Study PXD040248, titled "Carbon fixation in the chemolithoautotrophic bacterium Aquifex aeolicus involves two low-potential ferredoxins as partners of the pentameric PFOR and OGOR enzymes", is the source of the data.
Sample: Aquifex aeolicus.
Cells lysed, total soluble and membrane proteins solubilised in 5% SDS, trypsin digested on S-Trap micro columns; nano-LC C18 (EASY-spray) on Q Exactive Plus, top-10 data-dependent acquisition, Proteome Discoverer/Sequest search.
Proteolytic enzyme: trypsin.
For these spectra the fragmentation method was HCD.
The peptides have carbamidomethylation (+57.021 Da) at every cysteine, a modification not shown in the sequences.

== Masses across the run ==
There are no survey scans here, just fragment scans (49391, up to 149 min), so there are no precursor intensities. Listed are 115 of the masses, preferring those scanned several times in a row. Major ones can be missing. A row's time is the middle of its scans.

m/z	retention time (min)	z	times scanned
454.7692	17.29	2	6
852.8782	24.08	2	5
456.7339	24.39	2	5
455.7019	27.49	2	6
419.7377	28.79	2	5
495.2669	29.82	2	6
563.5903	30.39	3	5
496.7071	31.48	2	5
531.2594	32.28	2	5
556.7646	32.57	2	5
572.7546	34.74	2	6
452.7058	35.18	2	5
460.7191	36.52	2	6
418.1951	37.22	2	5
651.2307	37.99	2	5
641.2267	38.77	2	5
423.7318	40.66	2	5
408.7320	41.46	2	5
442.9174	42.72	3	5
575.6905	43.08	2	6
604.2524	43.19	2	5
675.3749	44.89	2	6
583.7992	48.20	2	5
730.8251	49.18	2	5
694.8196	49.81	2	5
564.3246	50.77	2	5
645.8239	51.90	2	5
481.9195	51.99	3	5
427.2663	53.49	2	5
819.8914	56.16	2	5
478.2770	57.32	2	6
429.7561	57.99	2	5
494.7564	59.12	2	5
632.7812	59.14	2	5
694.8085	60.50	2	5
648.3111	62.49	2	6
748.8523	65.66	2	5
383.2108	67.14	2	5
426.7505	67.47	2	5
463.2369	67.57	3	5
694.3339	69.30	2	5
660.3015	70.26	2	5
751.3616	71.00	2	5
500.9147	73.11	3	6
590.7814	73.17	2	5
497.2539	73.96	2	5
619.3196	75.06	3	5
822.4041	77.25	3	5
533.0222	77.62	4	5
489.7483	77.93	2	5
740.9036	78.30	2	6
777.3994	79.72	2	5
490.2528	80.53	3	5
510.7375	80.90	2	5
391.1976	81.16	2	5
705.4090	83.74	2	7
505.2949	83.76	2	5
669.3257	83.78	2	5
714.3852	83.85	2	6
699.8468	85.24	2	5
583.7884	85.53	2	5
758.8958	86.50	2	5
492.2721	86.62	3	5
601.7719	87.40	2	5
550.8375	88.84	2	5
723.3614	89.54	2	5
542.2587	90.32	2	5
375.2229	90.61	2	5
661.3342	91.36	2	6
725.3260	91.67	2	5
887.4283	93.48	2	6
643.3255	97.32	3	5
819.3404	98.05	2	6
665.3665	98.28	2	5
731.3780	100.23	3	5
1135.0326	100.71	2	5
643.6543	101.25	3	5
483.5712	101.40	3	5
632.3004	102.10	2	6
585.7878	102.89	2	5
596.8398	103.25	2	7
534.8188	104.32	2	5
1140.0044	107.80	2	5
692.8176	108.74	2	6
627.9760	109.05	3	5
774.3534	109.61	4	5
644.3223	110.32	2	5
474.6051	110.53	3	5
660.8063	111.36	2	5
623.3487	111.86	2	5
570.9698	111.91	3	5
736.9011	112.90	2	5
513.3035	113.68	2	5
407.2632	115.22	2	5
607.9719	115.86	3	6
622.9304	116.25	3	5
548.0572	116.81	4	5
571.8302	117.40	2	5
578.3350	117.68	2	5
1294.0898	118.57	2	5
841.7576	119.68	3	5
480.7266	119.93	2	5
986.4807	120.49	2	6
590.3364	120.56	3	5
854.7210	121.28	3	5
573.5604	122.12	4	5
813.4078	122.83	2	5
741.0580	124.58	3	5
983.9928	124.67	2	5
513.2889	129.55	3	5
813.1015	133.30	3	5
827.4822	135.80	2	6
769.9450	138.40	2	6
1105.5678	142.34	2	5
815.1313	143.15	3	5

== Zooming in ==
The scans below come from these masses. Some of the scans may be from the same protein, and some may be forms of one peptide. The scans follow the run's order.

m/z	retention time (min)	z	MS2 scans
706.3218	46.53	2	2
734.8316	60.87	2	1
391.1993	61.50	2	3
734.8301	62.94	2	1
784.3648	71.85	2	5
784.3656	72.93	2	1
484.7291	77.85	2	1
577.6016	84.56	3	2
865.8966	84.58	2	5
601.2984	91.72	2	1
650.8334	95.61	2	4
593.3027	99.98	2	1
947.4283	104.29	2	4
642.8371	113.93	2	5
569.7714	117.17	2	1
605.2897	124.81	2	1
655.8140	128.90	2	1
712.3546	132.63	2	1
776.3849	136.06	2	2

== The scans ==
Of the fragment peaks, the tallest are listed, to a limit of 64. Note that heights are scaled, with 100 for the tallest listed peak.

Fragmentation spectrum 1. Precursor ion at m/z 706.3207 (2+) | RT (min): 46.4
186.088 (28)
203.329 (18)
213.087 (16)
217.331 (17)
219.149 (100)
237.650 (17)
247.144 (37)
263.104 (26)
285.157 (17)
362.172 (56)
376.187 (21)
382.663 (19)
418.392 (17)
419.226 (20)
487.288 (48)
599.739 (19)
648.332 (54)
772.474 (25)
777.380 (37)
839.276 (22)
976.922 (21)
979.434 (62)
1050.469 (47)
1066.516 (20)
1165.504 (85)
Assignment: VFDASDEGATSNAK [good, 90%]
From: Porin (aq_1862, O67714)
Peak labels: 186.088 NA internal, 219.149 a2, 247.144 b2, 263.104 FD internal, 362.172 b3, 419.226 y4, 648.332 y7, 777.380 y8, 979.434 y10, 1050.469 y11, 1165.504 y12

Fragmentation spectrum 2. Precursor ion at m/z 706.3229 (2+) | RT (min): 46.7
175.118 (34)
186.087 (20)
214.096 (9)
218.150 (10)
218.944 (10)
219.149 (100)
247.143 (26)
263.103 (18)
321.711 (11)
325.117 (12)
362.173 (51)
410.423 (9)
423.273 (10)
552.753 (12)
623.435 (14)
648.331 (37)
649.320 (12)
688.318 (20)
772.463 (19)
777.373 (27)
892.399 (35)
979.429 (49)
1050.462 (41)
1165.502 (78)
Same precursor as scan 1 and at about the same time. The peaks in common include that scan's b2, b3, y7, y8, y10, y11 and y12.
Assignment: VFDASDEGATSNAK [firm, 99%]
From: Porin (aq_1862, O67714)
Peak labels: 186.087 NA internal, 218.150 y2, 219.149 a2, 247.143 b2, 263.103 FD internal, 362.173 b3, 648.331 y7, 777.373 y8, 892.399 y9, 979.429 y10, 1050.462 y11, 1165.502 y12

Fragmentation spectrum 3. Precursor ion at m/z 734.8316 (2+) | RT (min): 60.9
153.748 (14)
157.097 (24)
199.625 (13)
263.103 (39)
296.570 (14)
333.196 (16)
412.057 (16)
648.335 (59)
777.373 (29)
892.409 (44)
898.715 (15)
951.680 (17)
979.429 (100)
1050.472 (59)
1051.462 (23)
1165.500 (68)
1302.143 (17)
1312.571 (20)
Compared with scan 2, this peptide measures about 57.02 Da heavier. Recurring here: that scan's y7, y8, y9, y10, y11 and y12.
Assignment: GVFDASDEGATSNAK [firm, 99%]
From: Porin (aq_1862, O67714)
Peak labels: 157.097 b2, 263.103 FD internal, 648.335 y7, 777.373 y8, 892.409 y9, 979.429 y10, 1050.472 y11, 1165.500 y12, 1312.571 y13

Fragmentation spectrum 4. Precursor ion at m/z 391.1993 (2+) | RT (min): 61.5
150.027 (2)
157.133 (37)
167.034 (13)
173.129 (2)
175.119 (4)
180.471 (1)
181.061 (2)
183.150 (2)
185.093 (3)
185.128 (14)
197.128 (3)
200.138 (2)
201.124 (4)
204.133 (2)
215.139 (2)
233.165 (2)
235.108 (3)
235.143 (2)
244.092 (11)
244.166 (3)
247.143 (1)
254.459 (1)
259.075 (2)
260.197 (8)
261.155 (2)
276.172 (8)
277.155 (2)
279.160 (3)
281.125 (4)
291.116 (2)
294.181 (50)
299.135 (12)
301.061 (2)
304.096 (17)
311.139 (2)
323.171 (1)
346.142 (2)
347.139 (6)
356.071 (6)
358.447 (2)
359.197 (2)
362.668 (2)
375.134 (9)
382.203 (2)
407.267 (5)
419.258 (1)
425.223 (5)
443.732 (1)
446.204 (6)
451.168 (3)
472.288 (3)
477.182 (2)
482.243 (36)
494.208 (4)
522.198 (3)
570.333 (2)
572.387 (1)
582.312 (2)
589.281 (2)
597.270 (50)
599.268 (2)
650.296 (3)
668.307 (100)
Assignment: IADGMFK [firm, 98%]
From: Porin (aq_1862, O67714)
Peak labels: 157.133 a2, 185.128 b2, 244.092 ADG internal, 276.172 y2-18, 277.155 y2-17, 294.181 y2, 299.135 y5(2+), 304.096 DGM internal, 375.134 ADGM internal, 425.223 y3, 482.243 y4, 597.270 y5, 650.296 y6-18, 668.307 y6

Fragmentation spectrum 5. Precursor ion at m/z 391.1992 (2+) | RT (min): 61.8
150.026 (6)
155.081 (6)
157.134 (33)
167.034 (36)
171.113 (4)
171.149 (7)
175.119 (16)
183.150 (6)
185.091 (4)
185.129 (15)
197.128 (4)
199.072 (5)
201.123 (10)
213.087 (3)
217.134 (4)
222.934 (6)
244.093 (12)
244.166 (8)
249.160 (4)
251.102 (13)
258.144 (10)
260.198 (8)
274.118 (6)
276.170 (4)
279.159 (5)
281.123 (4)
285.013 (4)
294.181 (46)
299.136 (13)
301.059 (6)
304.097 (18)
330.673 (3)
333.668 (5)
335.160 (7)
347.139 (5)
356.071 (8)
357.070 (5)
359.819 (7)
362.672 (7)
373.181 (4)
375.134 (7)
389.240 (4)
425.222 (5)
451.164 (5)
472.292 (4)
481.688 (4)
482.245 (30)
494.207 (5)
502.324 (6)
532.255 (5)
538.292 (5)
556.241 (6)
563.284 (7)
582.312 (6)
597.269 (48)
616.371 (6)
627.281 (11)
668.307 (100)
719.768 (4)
Same precursor as scan 4 and at about the same time. Recurring here: that scan's b2, y2, y3, y4, y5, y5(2+) and y6.
Assignment: IADGMFK [firm, 98%]
From: Porin (aq_1862, O67714)
Peak labels: 157.134 a2, 185.129 b2, 244.093 ADG internal, 276.170 y2-18, 294.181 y2, 299.136 y5(2+), 304.097 DGM internal, 375.134 ADGM internal, 425.222 y3, 451.164 DGMF internal, 482.245 y4, 597.269 y5, 668.307 y6

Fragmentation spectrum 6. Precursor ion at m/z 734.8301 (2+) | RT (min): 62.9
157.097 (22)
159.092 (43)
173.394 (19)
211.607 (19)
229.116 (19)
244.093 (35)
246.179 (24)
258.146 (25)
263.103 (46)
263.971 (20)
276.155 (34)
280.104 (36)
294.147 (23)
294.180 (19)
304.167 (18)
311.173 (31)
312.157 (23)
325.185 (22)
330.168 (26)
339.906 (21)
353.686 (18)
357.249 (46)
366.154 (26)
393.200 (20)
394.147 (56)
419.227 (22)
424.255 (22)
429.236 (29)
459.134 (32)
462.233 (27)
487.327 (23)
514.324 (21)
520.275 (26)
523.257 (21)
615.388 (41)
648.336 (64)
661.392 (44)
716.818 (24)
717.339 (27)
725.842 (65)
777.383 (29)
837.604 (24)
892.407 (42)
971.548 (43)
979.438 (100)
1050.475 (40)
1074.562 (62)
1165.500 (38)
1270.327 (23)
The same precursor as scan 3, but 2 min later. Shared peaks include scan 3's b2, y7, y8, y9, y10, y11 and y12.
Assignment: GVFDASDEGATSNAK [firm, 99%]
From: Porin (aq_1862, O67714)
Peak labels: 157.097 b2, 304.167 b3, 419.227 y4, 520.275 y5, 648.336 y7, 777.383 y8, 892.407 y9, 979.438 y10, 1050.475 y11, 1165.500 y12

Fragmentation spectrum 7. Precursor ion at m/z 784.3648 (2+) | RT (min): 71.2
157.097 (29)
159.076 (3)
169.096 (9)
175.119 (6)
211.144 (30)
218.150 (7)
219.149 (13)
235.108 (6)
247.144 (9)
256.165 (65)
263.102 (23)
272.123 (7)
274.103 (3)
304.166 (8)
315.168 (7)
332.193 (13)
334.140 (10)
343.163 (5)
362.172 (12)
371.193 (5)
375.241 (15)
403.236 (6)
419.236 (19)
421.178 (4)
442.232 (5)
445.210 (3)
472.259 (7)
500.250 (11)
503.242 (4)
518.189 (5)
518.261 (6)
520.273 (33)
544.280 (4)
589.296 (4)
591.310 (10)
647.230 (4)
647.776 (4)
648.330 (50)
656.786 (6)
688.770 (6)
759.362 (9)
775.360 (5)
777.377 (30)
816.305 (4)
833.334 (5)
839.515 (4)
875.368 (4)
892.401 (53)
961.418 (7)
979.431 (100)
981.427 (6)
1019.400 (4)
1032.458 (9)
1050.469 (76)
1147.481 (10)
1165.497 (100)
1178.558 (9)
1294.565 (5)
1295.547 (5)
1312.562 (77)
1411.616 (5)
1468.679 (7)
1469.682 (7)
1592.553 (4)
Against scan 3, the neutral mass is about 99.07 Da heavier. The peaks in common include scan 3's y7, y8, y9, y10, y11, y12 and y13. Moved by the same mass: that scan's b2 to 256.165 (b3 here).
Assignment: VGVFDASDEGATSNAK [firm, 99%]
From: Porin (aq_1862, O67714)
Peak labels: 157.097 b2, 159.076 AS internal, 218.150 y2, 219.149 VF-28 internal, 235.108 FD-28 internal, 247.144 VF internal, 256.165 b3, 263.102 FD internal, 274.103 DAS internal, 304.166 GVF internal, 315.168 y3-17, 332.193 y3, 334.140 FDA internal, 362.172 VFD internal, 375.241 a4, 403.236 b4, 500.250 b5-18, 503.242 y5-17, 518.261 b5, 520.273 y5, 589.296 b6, 591.310 y6, 647.776 y13-18(2+), 648.330 y7, 656.786 y13(2+), 759.362 y8-18, 775.360 prec-18(2+), 777.377 y8, 875.368 y9-17, 892.401 y9, 961.418 y10-18, 979.431 y10, 1032.458 y11-18, 1050.469 y11, 1147.481 y12-18, 1165.497 y12, 1294.565 y13-18, 1295.547 y13-17, 1312.562 y13

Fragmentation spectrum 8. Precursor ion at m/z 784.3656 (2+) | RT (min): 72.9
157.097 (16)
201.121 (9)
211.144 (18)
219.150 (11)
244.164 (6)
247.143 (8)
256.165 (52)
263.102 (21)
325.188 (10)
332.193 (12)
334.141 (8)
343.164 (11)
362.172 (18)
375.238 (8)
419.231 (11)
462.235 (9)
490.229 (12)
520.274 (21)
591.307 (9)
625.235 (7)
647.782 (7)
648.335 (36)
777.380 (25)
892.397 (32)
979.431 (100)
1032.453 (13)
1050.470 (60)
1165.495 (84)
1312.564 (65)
The same precursor as scan 7, but 2 min later. The peaks in common include scan 7's y6, y7, y8, y9, y10, y11, y12 and y13.
Assignment: VGVFDASDEGATSNAK [firm, 99%]
From: Porin (aq_1862, O67714)
Peak labels: 157.097 b2, 201.121 y2-17, 219.150 VF-28 internal, 247.143 VF internal, 256.165 b3, 263.102 FD internal, 332.193 y3, 334.141 FDA internal, 362.172 VFD internal, 419.231 y4, 490.229 y10(2+), 520.274 y5, 591.307 y6, 647.782 y13-18(2+), 648.335 y7, 777.380 y8, 892.397 y9, 979.431 y10, 1032.453 y11-18, 1050.470 y11, 1165.495 y12, 1312.564 y13

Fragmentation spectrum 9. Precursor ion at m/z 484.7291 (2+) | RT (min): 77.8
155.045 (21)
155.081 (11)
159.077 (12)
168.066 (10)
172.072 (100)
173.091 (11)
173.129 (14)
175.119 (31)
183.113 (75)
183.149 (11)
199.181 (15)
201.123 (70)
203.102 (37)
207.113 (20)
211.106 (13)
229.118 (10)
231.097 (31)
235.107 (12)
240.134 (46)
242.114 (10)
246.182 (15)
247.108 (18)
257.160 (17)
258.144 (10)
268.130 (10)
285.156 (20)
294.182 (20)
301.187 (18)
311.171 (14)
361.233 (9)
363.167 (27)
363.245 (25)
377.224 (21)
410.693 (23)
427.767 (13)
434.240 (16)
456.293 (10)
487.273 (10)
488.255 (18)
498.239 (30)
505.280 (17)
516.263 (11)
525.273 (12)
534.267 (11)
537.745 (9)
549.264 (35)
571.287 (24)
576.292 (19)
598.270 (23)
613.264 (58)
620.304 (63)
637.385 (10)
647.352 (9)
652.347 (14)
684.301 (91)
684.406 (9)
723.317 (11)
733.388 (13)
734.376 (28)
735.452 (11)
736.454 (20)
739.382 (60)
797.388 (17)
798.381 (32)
Assignment: GNIADGM[+15.9949]FK [firm, 99%]
From: Porin (aq_1862, O67714)
Peak labels: 155.045 b2-17, 172.072 b2, 257.160 a3, 268.130 b3-17, 285.156 b3, 294.182 y2, 434.240 y4-64, 498.239 y4, 549.264 y5-64, 613.264 y5, 620.304 y6-64, 684.301 y6, 733.388 y7-64, 797.388 y7

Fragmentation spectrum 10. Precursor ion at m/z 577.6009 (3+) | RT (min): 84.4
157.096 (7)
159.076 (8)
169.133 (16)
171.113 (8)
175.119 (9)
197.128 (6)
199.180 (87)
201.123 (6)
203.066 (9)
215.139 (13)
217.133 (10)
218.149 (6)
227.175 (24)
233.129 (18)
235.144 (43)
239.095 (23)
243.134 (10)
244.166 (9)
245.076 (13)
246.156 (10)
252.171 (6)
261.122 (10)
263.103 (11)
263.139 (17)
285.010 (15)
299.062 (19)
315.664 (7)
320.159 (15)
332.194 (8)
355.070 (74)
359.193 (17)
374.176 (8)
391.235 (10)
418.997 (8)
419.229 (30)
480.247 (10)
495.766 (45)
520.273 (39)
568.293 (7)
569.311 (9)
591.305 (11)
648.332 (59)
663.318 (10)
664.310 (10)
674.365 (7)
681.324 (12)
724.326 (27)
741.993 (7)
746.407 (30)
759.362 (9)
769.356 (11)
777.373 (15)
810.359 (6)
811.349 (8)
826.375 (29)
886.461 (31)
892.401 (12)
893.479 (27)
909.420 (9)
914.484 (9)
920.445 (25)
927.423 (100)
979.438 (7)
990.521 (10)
Compared with scan 8, the neutral mass is about 163.06 Da heavier. Recurring here: that scan's y3, y5, y6, y7, y8, y9 and y10. Moved by the same mass: that scan's b2 to 320.159 (b3 here), b3 to 419.229 (b4 here).
Assignment: YVGVFDASDEGATSNAK [firm, 99%]
From: Porin (aq_1862, O67714)
Peak labels: 201.123 y2-17, 218.149 y2, 235.144 a2, 263.139 b2, 315.664 y7-18(2+), 320.159 b3, 332.194 y3, 391.235 a4, 419.229 b4, 520.273 y5, 591.305 y6, 648.332 y7, 663.318 b6-18, 681.324 b6, 759.362 y8-18, 777.373 y8, 892.401 y9, 979.438 y10

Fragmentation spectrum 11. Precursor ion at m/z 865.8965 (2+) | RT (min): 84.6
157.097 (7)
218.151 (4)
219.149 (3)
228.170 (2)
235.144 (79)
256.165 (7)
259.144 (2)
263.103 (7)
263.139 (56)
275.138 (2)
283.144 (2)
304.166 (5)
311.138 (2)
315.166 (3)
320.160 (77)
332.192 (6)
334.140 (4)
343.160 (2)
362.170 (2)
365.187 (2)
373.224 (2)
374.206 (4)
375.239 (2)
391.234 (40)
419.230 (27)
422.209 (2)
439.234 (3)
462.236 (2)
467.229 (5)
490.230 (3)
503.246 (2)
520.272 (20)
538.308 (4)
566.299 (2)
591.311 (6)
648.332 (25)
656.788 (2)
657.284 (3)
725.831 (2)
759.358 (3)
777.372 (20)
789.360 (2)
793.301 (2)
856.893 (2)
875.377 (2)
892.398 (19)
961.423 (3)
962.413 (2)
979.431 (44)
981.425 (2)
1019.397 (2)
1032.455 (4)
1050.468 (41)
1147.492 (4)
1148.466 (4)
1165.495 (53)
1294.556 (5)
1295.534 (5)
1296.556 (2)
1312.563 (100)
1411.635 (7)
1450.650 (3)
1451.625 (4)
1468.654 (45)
Same neutral mass as scan 10, at another charge and at about the same time. The peaks in common include scan 10's y2, y3, y5, y6, y7, y8, y9 and y10.
Assignment: YVGVFDASDEGATSNAK [firm, 99%]
From: Porin (aq_1862, O67714)
Peak labels: 157.097 VG internal, 218.151 y2, 235.144 a2, 256.165 VGV internal, 263.103 FD internal, 263.139 b2, 304.166 GVF internal, 315.166 y3-17, 320.160 b3, 332.192 y3, 334.140 FDA internal, 362.170 VFD internal, 391.234 a4, 419.230 b4, 503.246 y5-17, 520.272 y5, 566.299 b5, 591.311 y6, 648.332 y7, 656.788 y13(2+), 657.284 y13(2+)+i, 725.831 y15-18(2+), 759.358 y8-18, 777.372 y8, 856.893 prec-18(2+), 875.377 y9-17, 892.398 y9, 961.423 y10-18, 962.413 y10-17, 979.431 y10, 1032.455 y11-18, 1050.468 y11, 1147.492 y12-18, 1148.466 y12-17, 1165.495 y12, 1294.556 b13-18, 1295.534 y13-17, 1312.563 b13, 1411.635 y14, 1450.650 y15-18, 1451.625 y15-17, 1468.654 y15

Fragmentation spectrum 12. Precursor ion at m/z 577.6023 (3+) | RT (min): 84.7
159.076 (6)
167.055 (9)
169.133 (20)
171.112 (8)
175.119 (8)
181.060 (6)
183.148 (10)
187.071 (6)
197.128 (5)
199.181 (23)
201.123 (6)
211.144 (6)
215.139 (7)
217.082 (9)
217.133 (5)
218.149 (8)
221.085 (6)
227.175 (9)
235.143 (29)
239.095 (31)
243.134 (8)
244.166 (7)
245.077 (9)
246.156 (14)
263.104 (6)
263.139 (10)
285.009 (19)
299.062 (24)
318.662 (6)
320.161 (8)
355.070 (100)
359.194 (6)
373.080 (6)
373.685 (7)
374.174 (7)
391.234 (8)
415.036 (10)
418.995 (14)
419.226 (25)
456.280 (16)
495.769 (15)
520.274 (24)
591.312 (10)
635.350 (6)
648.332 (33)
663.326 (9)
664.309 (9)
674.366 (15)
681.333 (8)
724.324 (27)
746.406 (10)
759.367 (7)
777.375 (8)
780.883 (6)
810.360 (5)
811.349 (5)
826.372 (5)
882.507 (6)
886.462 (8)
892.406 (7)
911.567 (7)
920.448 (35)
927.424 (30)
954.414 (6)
The same precursor as scan 10 and at about the same time. Shared peaks include that scan's b4, b6, y2, y5, y6, y7, y8 and y9.
Assignment: YVGVFDASDEGATSNAK [firm, 99%]
From: Porin (aq_1862, O67714)
Peak labels: 201.123 y2-17, 218.149 y2, 235.143 a2, 263.139 b2, 320.161 b3, 391.234 a4, 419.226 b4, 520.274 y5, 591.312 y6, 648.332 y7, 681.333 b6, 759.367 y8-18, 777.375 y8, 892.406 y9, 954.414 b9

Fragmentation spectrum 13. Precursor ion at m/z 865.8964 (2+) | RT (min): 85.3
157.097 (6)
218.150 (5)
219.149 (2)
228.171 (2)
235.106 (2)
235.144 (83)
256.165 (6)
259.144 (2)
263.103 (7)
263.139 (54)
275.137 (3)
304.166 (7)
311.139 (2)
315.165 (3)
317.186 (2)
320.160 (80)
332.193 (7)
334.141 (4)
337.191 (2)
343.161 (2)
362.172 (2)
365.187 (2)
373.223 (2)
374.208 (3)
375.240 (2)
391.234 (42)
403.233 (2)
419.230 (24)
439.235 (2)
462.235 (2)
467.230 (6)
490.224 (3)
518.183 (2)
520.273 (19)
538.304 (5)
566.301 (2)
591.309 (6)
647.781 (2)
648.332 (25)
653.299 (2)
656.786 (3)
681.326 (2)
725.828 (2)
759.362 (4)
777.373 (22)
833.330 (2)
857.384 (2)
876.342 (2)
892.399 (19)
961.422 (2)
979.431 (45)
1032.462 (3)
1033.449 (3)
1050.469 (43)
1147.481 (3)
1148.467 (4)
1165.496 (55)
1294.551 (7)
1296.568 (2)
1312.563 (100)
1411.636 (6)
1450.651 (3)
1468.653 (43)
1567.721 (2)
The same precursor as scan 11. Recurring here: scan 11's y8, y9, y10, y11, y12, y13(2+), y14 and y15.
Assignment: YVGVFDASDEGATSNAK [firm, 99%]
From: Porin (aq_1862, O67714)
Peak labels: 157.097 VG internal, 218.150 y2, 235.106 FD-28 internal, 235.144 a2, 256.165 VGV internal, 263.103 FD internal, 263.139 b2, 304.166 GVF internal, 315.165 y3-17, 320.160 b3, 332.193 y3, 334.141 FDA internal, 362.172 VFD internal, 391.234 a4, 403.233 VGVF internal, 419.230 b4, 490.224 y10(2+), 520.273 y5, 538.304 a5, 566.301 b5, 591.309 y6, 647.781 y13-18(2+), 648.332 y7, 656.786 y13(2+), 681.326 b6, 725.828 y15-18(2+), 759.362 y8-18, 777.373 y8, 857.384 prec-17(2+), 892.399 y9, 961.422 y10-18, 979.431 y10, 1032.462 y11-18, 1033.449 y11-17, 1050.469 y11, 1147.481 y12-18, 1148.467 y12-17, 1165.496 y12, 1294.551 b13-18, 1312.563 b13, 1411.636 y14, 1450.651 y15-18, 1468.653 y15, 1567.721 y16

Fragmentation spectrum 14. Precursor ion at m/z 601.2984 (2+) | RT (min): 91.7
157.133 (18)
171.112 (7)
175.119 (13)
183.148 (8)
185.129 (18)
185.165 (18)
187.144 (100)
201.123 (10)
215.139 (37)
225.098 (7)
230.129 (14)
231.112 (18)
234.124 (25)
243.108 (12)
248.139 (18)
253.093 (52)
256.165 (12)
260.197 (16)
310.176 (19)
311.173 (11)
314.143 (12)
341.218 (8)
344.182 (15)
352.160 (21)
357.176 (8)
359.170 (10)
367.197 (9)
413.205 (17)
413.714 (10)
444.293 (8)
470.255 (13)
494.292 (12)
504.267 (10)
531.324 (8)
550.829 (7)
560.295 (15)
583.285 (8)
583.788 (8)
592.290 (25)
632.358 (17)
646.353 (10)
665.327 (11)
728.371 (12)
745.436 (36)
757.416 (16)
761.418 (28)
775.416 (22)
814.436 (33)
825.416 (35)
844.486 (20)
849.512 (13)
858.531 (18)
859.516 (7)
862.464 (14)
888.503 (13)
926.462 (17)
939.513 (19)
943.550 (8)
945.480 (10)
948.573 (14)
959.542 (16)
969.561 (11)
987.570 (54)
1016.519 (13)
Assignment: QFTPTM[+15.9949]LGYK [fair, 75%]
From: Porin (aq_1862, O67714), if the peptide is right
Peak labels: 248.139 a2, 310.176 y2, 359.170 b3-18, 367.197 y3, 592.290 prec-18(2+), 728.371 y6, 761.418 y7-64, 825.416 y7, 862.464 y8-64, 926.462 y8

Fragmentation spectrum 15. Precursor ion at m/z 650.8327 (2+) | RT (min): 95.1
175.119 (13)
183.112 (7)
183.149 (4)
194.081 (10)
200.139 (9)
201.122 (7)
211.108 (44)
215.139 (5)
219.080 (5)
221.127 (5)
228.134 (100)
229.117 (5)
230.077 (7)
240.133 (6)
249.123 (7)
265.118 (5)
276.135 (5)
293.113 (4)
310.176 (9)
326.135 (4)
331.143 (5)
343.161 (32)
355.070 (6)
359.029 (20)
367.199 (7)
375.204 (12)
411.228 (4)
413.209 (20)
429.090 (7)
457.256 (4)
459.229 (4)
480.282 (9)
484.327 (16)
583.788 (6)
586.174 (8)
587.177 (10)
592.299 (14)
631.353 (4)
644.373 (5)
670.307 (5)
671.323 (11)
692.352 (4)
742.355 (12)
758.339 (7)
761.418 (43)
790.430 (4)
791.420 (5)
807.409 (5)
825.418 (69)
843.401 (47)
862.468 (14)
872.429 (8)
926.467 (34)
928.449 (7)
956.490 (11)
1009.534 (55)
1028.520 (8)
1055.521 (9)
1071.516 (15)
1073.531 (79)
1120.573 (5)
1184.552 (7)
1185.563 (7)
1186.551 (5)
Assignment: VQFTPTM[+15.9949]LGYK [firm, 99%]
From: Porin (aq_1862, O67714)
Peak labels: 200.139 a2, 211.108 b2-17, 221.127 FT-28 internal, 228.134 b2, 249.123 FT internal, 276.135 QF internal, 310.176 y2, 367.199 y3, 375.204 b3, 413.209 y7(2+), 459.229 b4-17, 480.282 y4, 592.299 y10-18(2+), 761.418 y7-64, 807.409 y7-18, 825.418 y7, 862.468 y8-64, 926.467 y8, 1009.534 y9-64, 1055.521 y9-18, 1073.531 y9

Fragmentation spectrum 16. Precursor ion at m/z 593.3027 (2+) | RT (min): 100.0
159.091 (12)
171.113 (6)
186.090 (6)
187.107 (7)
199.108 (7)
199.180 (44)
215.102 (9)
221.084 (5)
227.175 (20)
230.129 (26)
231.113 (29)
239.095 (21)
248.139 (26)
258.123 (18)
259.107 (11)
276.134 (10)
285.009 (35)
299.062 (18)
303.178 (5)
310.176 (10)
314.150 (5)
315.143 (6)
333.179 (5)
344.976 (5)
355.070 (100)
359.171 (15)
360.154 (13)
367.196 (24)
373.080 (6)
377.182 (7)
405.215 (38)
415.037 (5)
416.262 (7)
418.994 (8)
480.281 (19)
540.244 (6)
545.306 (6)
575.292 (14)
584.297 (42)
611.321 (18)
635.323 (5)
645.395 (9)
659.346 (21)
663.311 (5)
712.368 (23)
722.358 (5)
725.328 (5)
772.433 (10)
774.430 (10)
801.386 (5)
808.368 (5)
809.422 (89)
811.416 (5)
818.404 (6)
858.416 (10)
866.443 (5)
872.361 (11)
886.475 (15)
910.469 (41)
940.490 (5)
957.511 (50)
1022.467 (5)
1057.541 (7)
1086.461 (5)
Against scan 15, this peptide measures about 115.06 Da lighter. Shared peaks include that scan's y2, y3 and y4.
Assignment: QFTPTMLGYK [firm, 99%]
From: Porin (aq_1862, O67714)
Peak labels: 171.113 LG internal, 199.108 TP internal, 248.139 a2, 258.123 b2-18, 259.107 b2-17, 276.134 b2, 310.176 y2, 359.171 b3-18, 360.154 b3-17, 367.196 y3, 377.182 b3, 405.215 y7(2+), 480.281 y4, 584.297 prec-18(2+), 611.321 y5, 712.368 y6, 809.422 y7, 858.416 b8-18, 910.469 y8, 1022.467 b9-17, 1057.541 y9

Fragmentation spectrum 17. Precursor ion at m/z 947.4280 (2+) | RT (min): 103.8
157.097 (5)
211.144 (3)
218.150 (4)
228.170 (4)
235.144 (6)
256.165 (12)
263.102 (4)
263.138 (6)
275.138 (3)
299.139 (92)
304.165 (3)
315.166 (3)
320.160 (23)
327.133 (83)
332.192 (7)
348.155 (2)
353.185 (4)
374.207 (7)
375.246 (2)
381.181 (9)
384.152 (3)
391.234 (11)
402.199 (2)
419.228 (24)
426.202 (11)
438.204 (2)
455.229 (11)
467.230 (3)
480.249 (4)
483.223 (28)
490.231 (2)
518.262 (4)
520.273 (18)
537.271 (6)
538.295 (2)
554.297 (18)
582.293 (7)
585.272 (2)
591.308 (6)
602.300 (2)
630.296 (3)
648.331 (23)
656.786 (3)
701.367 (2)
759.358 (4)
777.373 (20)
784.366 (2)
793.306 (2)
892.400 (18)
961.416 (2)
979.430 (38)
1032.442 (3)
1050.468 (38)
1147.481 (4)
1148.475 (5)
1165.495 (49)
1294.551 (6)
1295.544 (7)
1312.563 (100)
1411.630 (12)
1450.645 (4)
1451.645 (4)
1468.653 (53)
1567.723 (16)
Relative to scan 12, this peptide measures about 163.06 Da heavier. Recurring here: scan 12's y2, y5, y6, y7, y8 and y9. Shifted by that mass: that scan's b2 to 426.202 (b3 here), b3 to 483.223 (b4 here), b4 to 582.293 (b5 here).
Assignment: YYVGVFDASDEGATSNAK [firm, 99%]
From: Porin (aq_1862, O67714)
Peak labels: 157.097 VG internal, 218.150 y2, 235.144 YV-28 internal, 256.165 VGV internal, 263.102 FD internal, 263.138 YV internal, 299.139 a2, 304.165 GVF internal, 315.166 y3-17, 320.160 YVG internal, 327.133 b2, 332.192 y3, 402.199 y4-17, 419.228 y4, 426.202 b3, 455.229 a4, 483.223 b4, 520.273 y5, 554.297 a5, 582.293 b5, 591.308 y6, 648.331 y7, 656.786 y13(2+), 759.358 y8-18, 777.373 y8, 784.366 y16(2+), 892.400 y9, 961.416 y10-18, 979.430 y10, 1050.468 y11, 1147.481 y12-18, 1148.475 y12-17, 1165.495 y12, 1294.551 y13-18, 1295.544 y13-17, 1312.563 y13, 1411.630 y14, 1450.645 y15-18, 1451.645 y15-18+i, 1468.653 y15, 1567.723 y16

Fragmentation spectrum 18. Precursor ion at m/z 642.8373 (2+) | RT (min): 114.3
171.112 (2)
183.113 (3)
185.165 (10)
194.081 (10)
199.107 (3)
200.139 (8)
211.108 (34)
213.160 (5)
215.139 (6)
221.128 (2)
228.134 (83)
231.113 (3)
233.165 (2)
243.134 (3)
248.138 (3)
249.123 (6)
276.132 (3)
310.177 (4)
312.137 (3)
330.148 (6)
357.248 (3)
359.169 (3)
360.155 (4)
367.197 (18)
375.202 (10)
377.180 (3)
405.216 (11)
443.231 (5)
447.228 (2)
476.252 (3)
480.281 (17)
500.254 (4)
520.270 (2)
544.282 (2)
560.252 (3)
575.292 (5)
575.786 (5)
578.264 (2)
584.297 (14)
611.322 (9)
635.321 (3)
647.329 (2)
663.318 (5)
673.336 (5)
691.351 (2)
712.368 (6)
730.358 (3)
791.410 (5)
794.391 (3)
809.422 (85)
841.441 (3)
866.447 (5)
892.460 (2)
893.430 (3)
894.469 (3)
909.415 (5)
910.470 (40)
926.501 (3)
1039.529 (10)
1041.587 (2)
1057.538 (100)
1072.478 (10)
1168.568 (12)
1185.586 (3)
Compared with scan 15, the neutral mass is about 15.99 Da lighter. Recurring here: scan 15's b2, b3, y2, y3 and y4. Shifted by that mass, divided by the ion's charge: that scan's y7 to 809.422, y7(2+) to 405.216, y8 to 910.470, y9 to 1057.538.
Assignment: VQFTPTMLGYK [firm, 99%]
From: Porin (aq_1862, O67714)
Peak labels: 171.112 LG internal, 199.107 TP internal, 200.139 a2, 211.108 b2-17, 221.128 FT-28 internal, 228.134 b2, 231.113 FT-18 internal, 248.138 QF-28 internal, 249.123 FT internal, 276.132 QF internal, 310.177 y2, 312.137 PTM-18 internal, 330.148 PTM internal, 359.169 QFT-18 internal, 367.197 y3, 375.202 b3, 377.180 QFT internal, 405.216 y7(2+), 443.231 PTML internal, 447.228 y8-17(2+), 476.252 b4, 480.281 y4, 500.254 PTMLG internal, 520.270 y9-18(2+), 584.297 y10-18(2+), 611.322 y5, 663.318 PTMLGY internal, 712.368 y6, 791.410 y7-18, 809.422 y7, 892.460 y8-18, 910.470 y8, 1039.529 y9-18, 1057.538 y9, 1168.568 y10-17, 1185.586 y10

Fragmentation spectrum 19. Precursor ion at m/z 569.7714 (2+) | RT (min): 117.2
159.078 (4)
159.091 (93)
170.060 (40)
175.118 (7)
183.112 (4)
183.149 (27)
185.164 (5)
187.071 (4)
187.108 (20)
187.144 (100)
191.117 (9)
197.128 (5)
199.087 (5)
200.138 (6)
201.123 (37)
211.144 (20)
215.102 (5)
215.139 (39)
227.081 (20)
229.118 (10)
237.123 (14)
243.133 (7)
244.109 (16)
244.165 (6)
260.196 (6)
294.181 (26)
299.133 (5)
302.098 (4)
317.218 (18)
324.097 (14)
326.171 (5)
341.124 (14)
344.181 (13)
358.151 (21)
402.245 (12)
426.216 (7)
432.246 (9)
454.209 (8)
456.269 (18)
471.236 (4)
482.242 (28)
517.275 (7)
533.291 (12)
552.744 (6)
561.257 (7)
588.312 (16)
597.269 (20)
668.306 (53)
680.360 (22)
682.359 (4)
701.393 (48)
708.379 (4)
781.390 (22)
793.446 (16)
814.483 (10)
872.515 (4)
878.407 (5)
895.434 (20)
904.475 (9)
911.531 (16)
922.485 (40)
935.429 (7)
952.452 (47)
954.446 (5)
Compared with scan 4, the neutral mass is about 357.14 Da heavier. Recurring here: that scan's y2, y4, y5 and y6.
Assignment: WGNIADGMFK [firm, 99%]
From: Porin (aq_1862, O67714)
Peak labels: 159.091 Imm-W, 244.109 b2, 294.181 y2, 341.124 b3-17, 358.151 b3, 454.209 b4-17, 471.236 b4, 482.242 y4, 561.257 prec-17(2+), 597.269 y5, 668.306 y6, 781.390 y7, 878.407 y8-17, 895.434 y8, 935.429 y9-17, 952.452 y9

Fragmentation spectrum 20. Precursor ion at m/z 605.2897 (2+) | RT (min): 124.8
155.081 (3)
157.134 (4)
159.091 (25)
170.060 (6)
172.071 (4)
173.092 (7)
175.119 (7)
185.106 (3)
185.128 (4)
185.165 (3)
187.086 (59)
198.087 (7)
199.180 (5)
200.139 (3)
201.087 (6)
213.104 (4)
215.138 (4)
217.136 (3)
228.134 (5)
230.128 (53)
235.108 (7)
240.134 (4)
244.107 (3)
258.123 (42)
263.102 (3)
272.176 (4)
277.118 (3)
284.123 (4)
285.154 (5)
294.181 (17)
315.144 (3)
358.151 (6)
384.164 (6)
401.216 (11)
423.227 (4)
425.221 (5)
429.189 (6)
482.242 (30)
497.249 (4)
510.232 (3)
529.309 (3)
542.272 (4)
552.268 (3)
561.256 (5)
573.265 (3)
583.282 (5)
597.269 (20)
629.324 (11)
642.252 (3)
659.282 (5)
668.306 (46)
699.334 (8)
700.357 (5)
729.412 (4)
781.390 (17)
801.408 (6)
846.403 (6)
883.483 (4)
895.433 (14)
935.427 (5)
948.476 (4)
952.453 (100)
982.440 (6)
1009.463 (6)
Relative to scan 19, the neutral mass is about 71.04 Da heavier. The peaks in common include scan 19's y2, y4, y5, y6, y7, y8 and y9. Moved by the same mass: that scan's b2 to 315.144 (b3 here), b3 to 429.189 (b4 here), b4 to 542.272 (b5 here).
Assignment: AWGNIADGMFK [firm, 99%]
From: Porin (aq_1862, O67714)
Peak labels: 157.134 IA-28 internal, 159.091 Imm-W, 172.071 GN internal, 185.128 IA internal, 200.139 NI-28 internal, 228.134 NI internal, 230.128 a2, 244.107 WG internal, 258.123 b2, 285.154 GNI internal, 294.181 y2, 315.144 b3, 358.151 WGN internal, 425.221 y3, 429.189 b4, 482.242 y4, 542.272 b5, 561.256 y10-17(2+), 597.269 y5, 668.306 y6, 781.390 y7, 895.433 y8, 935.427 y9-17, 952.453 y9

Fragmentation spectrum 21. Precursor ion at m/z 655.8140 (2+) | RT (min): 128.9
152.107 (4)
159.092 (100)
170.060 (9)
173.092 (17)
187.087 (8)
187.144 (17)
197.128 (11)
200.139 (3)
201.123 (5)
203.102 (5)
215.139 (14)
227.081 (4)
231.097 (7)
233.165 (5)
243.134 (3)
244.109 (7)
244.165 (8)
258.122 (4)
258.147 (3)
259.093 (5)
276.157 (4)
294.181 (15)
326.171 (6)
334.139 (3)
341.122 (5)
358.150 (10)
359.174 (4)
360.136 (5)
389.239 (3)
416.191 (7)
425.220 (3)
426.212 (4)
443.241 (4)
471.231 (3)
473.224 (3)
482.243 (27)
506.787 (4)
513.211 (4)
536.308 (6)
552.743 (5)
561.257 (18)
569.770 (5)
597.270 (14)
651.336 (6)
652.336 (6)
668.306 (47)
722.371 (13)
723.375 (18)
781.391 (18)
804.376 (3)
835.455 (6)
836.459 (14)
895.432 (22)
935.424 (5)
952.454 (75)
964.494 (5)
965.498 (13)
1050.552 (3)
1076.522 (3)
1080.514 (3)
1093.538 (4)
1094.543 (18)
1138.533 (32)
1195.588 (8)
Relative to scan 20, the neutral mass is about 101.05 Da heavier. Recurring here: that scan's y2, y3, y4, y5, y6, y7, y8 and y9. Moved by the same mass: that scan's b2 to 359.174 (b3 here), b3 to 416.191 (b4 here).
Assignment: TAWGNIADGMFK [firm, 99%]
From: Porin (aq_1862, O67714)
Peak labels: 159.092 Imm-W, 173.092 b2, 244.109 WG internal, 258.122 AW internal, 294.181 y2, 358.150 WGN internal, 359.174 b3, 416.191 b4, 425.220 y3, 471.231 WGNI internal, 482.243 y4, 513.211 b5-17, 561.257 y10-17(2+), 569.770 y10(2+), 597.270 y5, 668.306 y6, 781.391 y7, 895.432 y8, 935.424 y9-17, 952.454 y9, 1138.533 y10

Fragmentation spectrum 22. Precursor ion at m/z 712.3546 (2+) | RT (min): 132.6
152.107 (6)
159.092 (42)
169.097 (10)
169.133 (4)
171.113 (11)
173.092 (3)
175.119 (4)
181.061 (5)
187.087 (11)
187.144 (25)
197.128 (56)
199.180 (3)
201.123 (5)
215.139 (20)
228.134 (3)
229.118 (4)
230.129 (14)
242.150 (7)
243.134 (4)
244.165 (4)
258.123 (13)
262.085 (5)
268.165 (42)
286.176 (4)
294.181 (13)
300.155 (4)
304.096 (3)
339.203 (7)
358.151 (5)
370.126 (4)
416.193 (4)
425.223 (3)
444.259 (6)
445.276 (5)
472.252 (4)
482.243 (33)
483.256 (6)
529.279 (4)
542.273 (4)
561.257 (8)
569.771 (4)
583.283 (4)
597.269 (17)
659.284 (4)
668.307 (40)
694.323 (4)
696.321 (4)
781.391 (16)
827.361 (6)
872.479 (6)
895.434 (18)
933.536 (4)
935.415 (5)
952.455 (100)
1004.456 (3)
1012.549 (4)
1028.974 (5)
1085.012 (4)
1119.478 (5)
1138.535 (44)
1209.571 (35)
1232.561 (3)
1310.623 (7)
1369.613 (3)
Compared with scan 21, this peptide measures about 113.08 Da heavier. Recurring here: that scan's y4, y5, y6, y7, y8, y9, y10 and y10(2+). Shifted by that mass: scan 21's b2 to 286.176 (b3 here), b3 to 472.252 (b4 here), b4 to 529.279 (b5 here).
Assignment: LTAWGNIADGMFK [firm, 99%]
From: Porin (aq_1862, O67714)
Peak labels: 159.092 Imm-W, 173.092 TA internal, 187.144 a2, 197.128 b2-18, 215.139 b2, 228.134 NI internal, 230.129 AW-28 internal, 258.123 AW internal, 268.165 b3-18, 286.176 b3, 294.181 y2, 300.155 IAD internal, 304.096 DGM internal, 358.151 WGN internal, 416.193 TAWG internal, 425.223 y3, 444.259 a4, 472.252 b4, 482.243 y4, 529.279 b5, 561.257 y10-17(2+), 569.771 y10(2+), 597.269 y5, 668.307 y6, 781.391 y7, 895.434 y8, 952.455 y9, 1138.535 y10, 1209.571 y11, 1310.623 y12

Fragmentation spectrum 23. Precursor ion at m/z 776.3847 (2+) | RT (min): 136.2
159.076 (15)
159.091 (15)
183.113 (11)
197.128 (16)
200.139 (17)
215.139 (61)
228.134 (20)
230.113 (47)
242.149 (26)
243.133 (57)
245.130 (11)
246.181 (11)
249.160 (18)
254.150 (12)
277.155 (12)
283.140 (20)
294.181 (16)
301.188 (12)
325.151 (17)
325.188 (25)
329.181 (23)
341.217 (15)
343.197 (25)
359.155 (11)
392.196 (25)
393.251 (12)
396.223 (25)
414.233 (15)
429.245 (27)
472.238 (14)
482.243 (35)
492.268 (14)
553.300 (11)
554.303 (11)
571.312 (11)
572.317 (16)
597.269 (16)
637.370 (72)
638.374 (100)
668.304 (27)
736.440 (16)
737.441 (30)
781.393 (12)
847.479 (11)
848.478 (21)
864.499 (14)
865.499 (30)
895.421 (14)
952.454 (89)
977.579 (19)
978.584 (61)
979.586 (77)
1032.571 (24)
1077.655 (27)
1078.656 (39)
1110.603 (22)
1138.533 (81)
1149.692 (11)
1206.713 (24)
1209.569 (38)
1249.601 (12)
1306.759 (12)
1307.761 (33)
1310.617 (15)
Relative to scan 22, this peptide measures about 128.06 Da heavier. The peaks in common include that scan's y4, y5, y6, y7, y9, y10, y11 and y12. Shifted by that mass: that scan's b2 to 343.197 (b4 here), b3 to 414.233 (b5 here).
Assignment: AGLTAWGNIADGMFK [firm, 99%]
From: Porin (aq_1862, O67714)
Peak labels: 159.091 Imm-W, 242.149 b3, 277.155 y2-17, 294.181 y2, 325.188 b4-18, 343.197 b4, 396.223 b5-18, 414.233 b5, 482.243 y4, 597.269 y5, 668.304 y6, 781.393 y7, 952.454 y9, 1138.533 y10, 1209.569 y11, 1310.617 y12

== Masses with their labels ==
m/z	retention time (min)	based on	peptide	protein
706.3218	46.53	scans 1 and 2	VFDASDEGATSNAK	Porin (O67714)
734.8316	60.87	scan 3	GVFDASDEGATSNAK	Porin (O67714)
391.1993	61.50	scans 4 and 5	IADGMFK	Porin (O67714)
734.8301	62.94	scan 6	GVFDASDEGATSNAK	Porin (O67714)
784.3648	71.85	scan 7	VGVFDASDEGATSNAK	Porin (O67714)
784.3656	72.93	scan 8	VGVFDASDEGATSNAK	Porin (O67714)
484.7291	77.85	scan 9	GNIADGM[+15.9949]FK	Porin (O67714)
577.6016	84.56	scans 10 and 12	YVGVFDASDEGATSNAK	Porin (O67714)
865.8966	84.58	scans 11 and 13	YVGVFDASDEGATSNAK	Porin (O67714)
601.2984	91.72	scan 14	QFTPTM[+15.9949]LGYK (uncertain)	Porin (O67714), if the peptide is right
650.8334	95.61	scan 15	VQFTPTM[+15.9949]LGYK	Porin (O67714)
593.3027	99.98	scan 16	QFTPTMLGYK	Porin (O67714)
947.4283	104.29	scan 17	YYVGVFDASDEGATSNAK	Porin (O67714)
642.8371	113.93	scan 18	VQFTPTMLGYK	Porin (O67714)
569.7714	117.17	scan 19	WGNIADGMFK	Porin (O67714)
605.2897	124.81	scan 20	AWGNIADGMFK	Porin (O67714)
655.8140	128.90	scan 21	TAWGNIADGMFK	Porin (O67714)
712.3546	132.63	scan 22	LTAWGNIADGMFK	Porin (O67714)
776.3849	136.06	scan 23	AGLTAWGNIADGMFK	Porin (O67714)

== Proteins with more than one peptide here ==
- Scans 1, 2, 3, 4, 5, 6, 7, 8, 9, 10, 11, 12, 13, 15, 16, 17, 18, 19, 20, 21, 22 and 23: 14 peptides of Porin (aq_1862, O67714). These scans cover residues 172-204 and 211-221 of its 385 residues. Scan 14 may belong here too.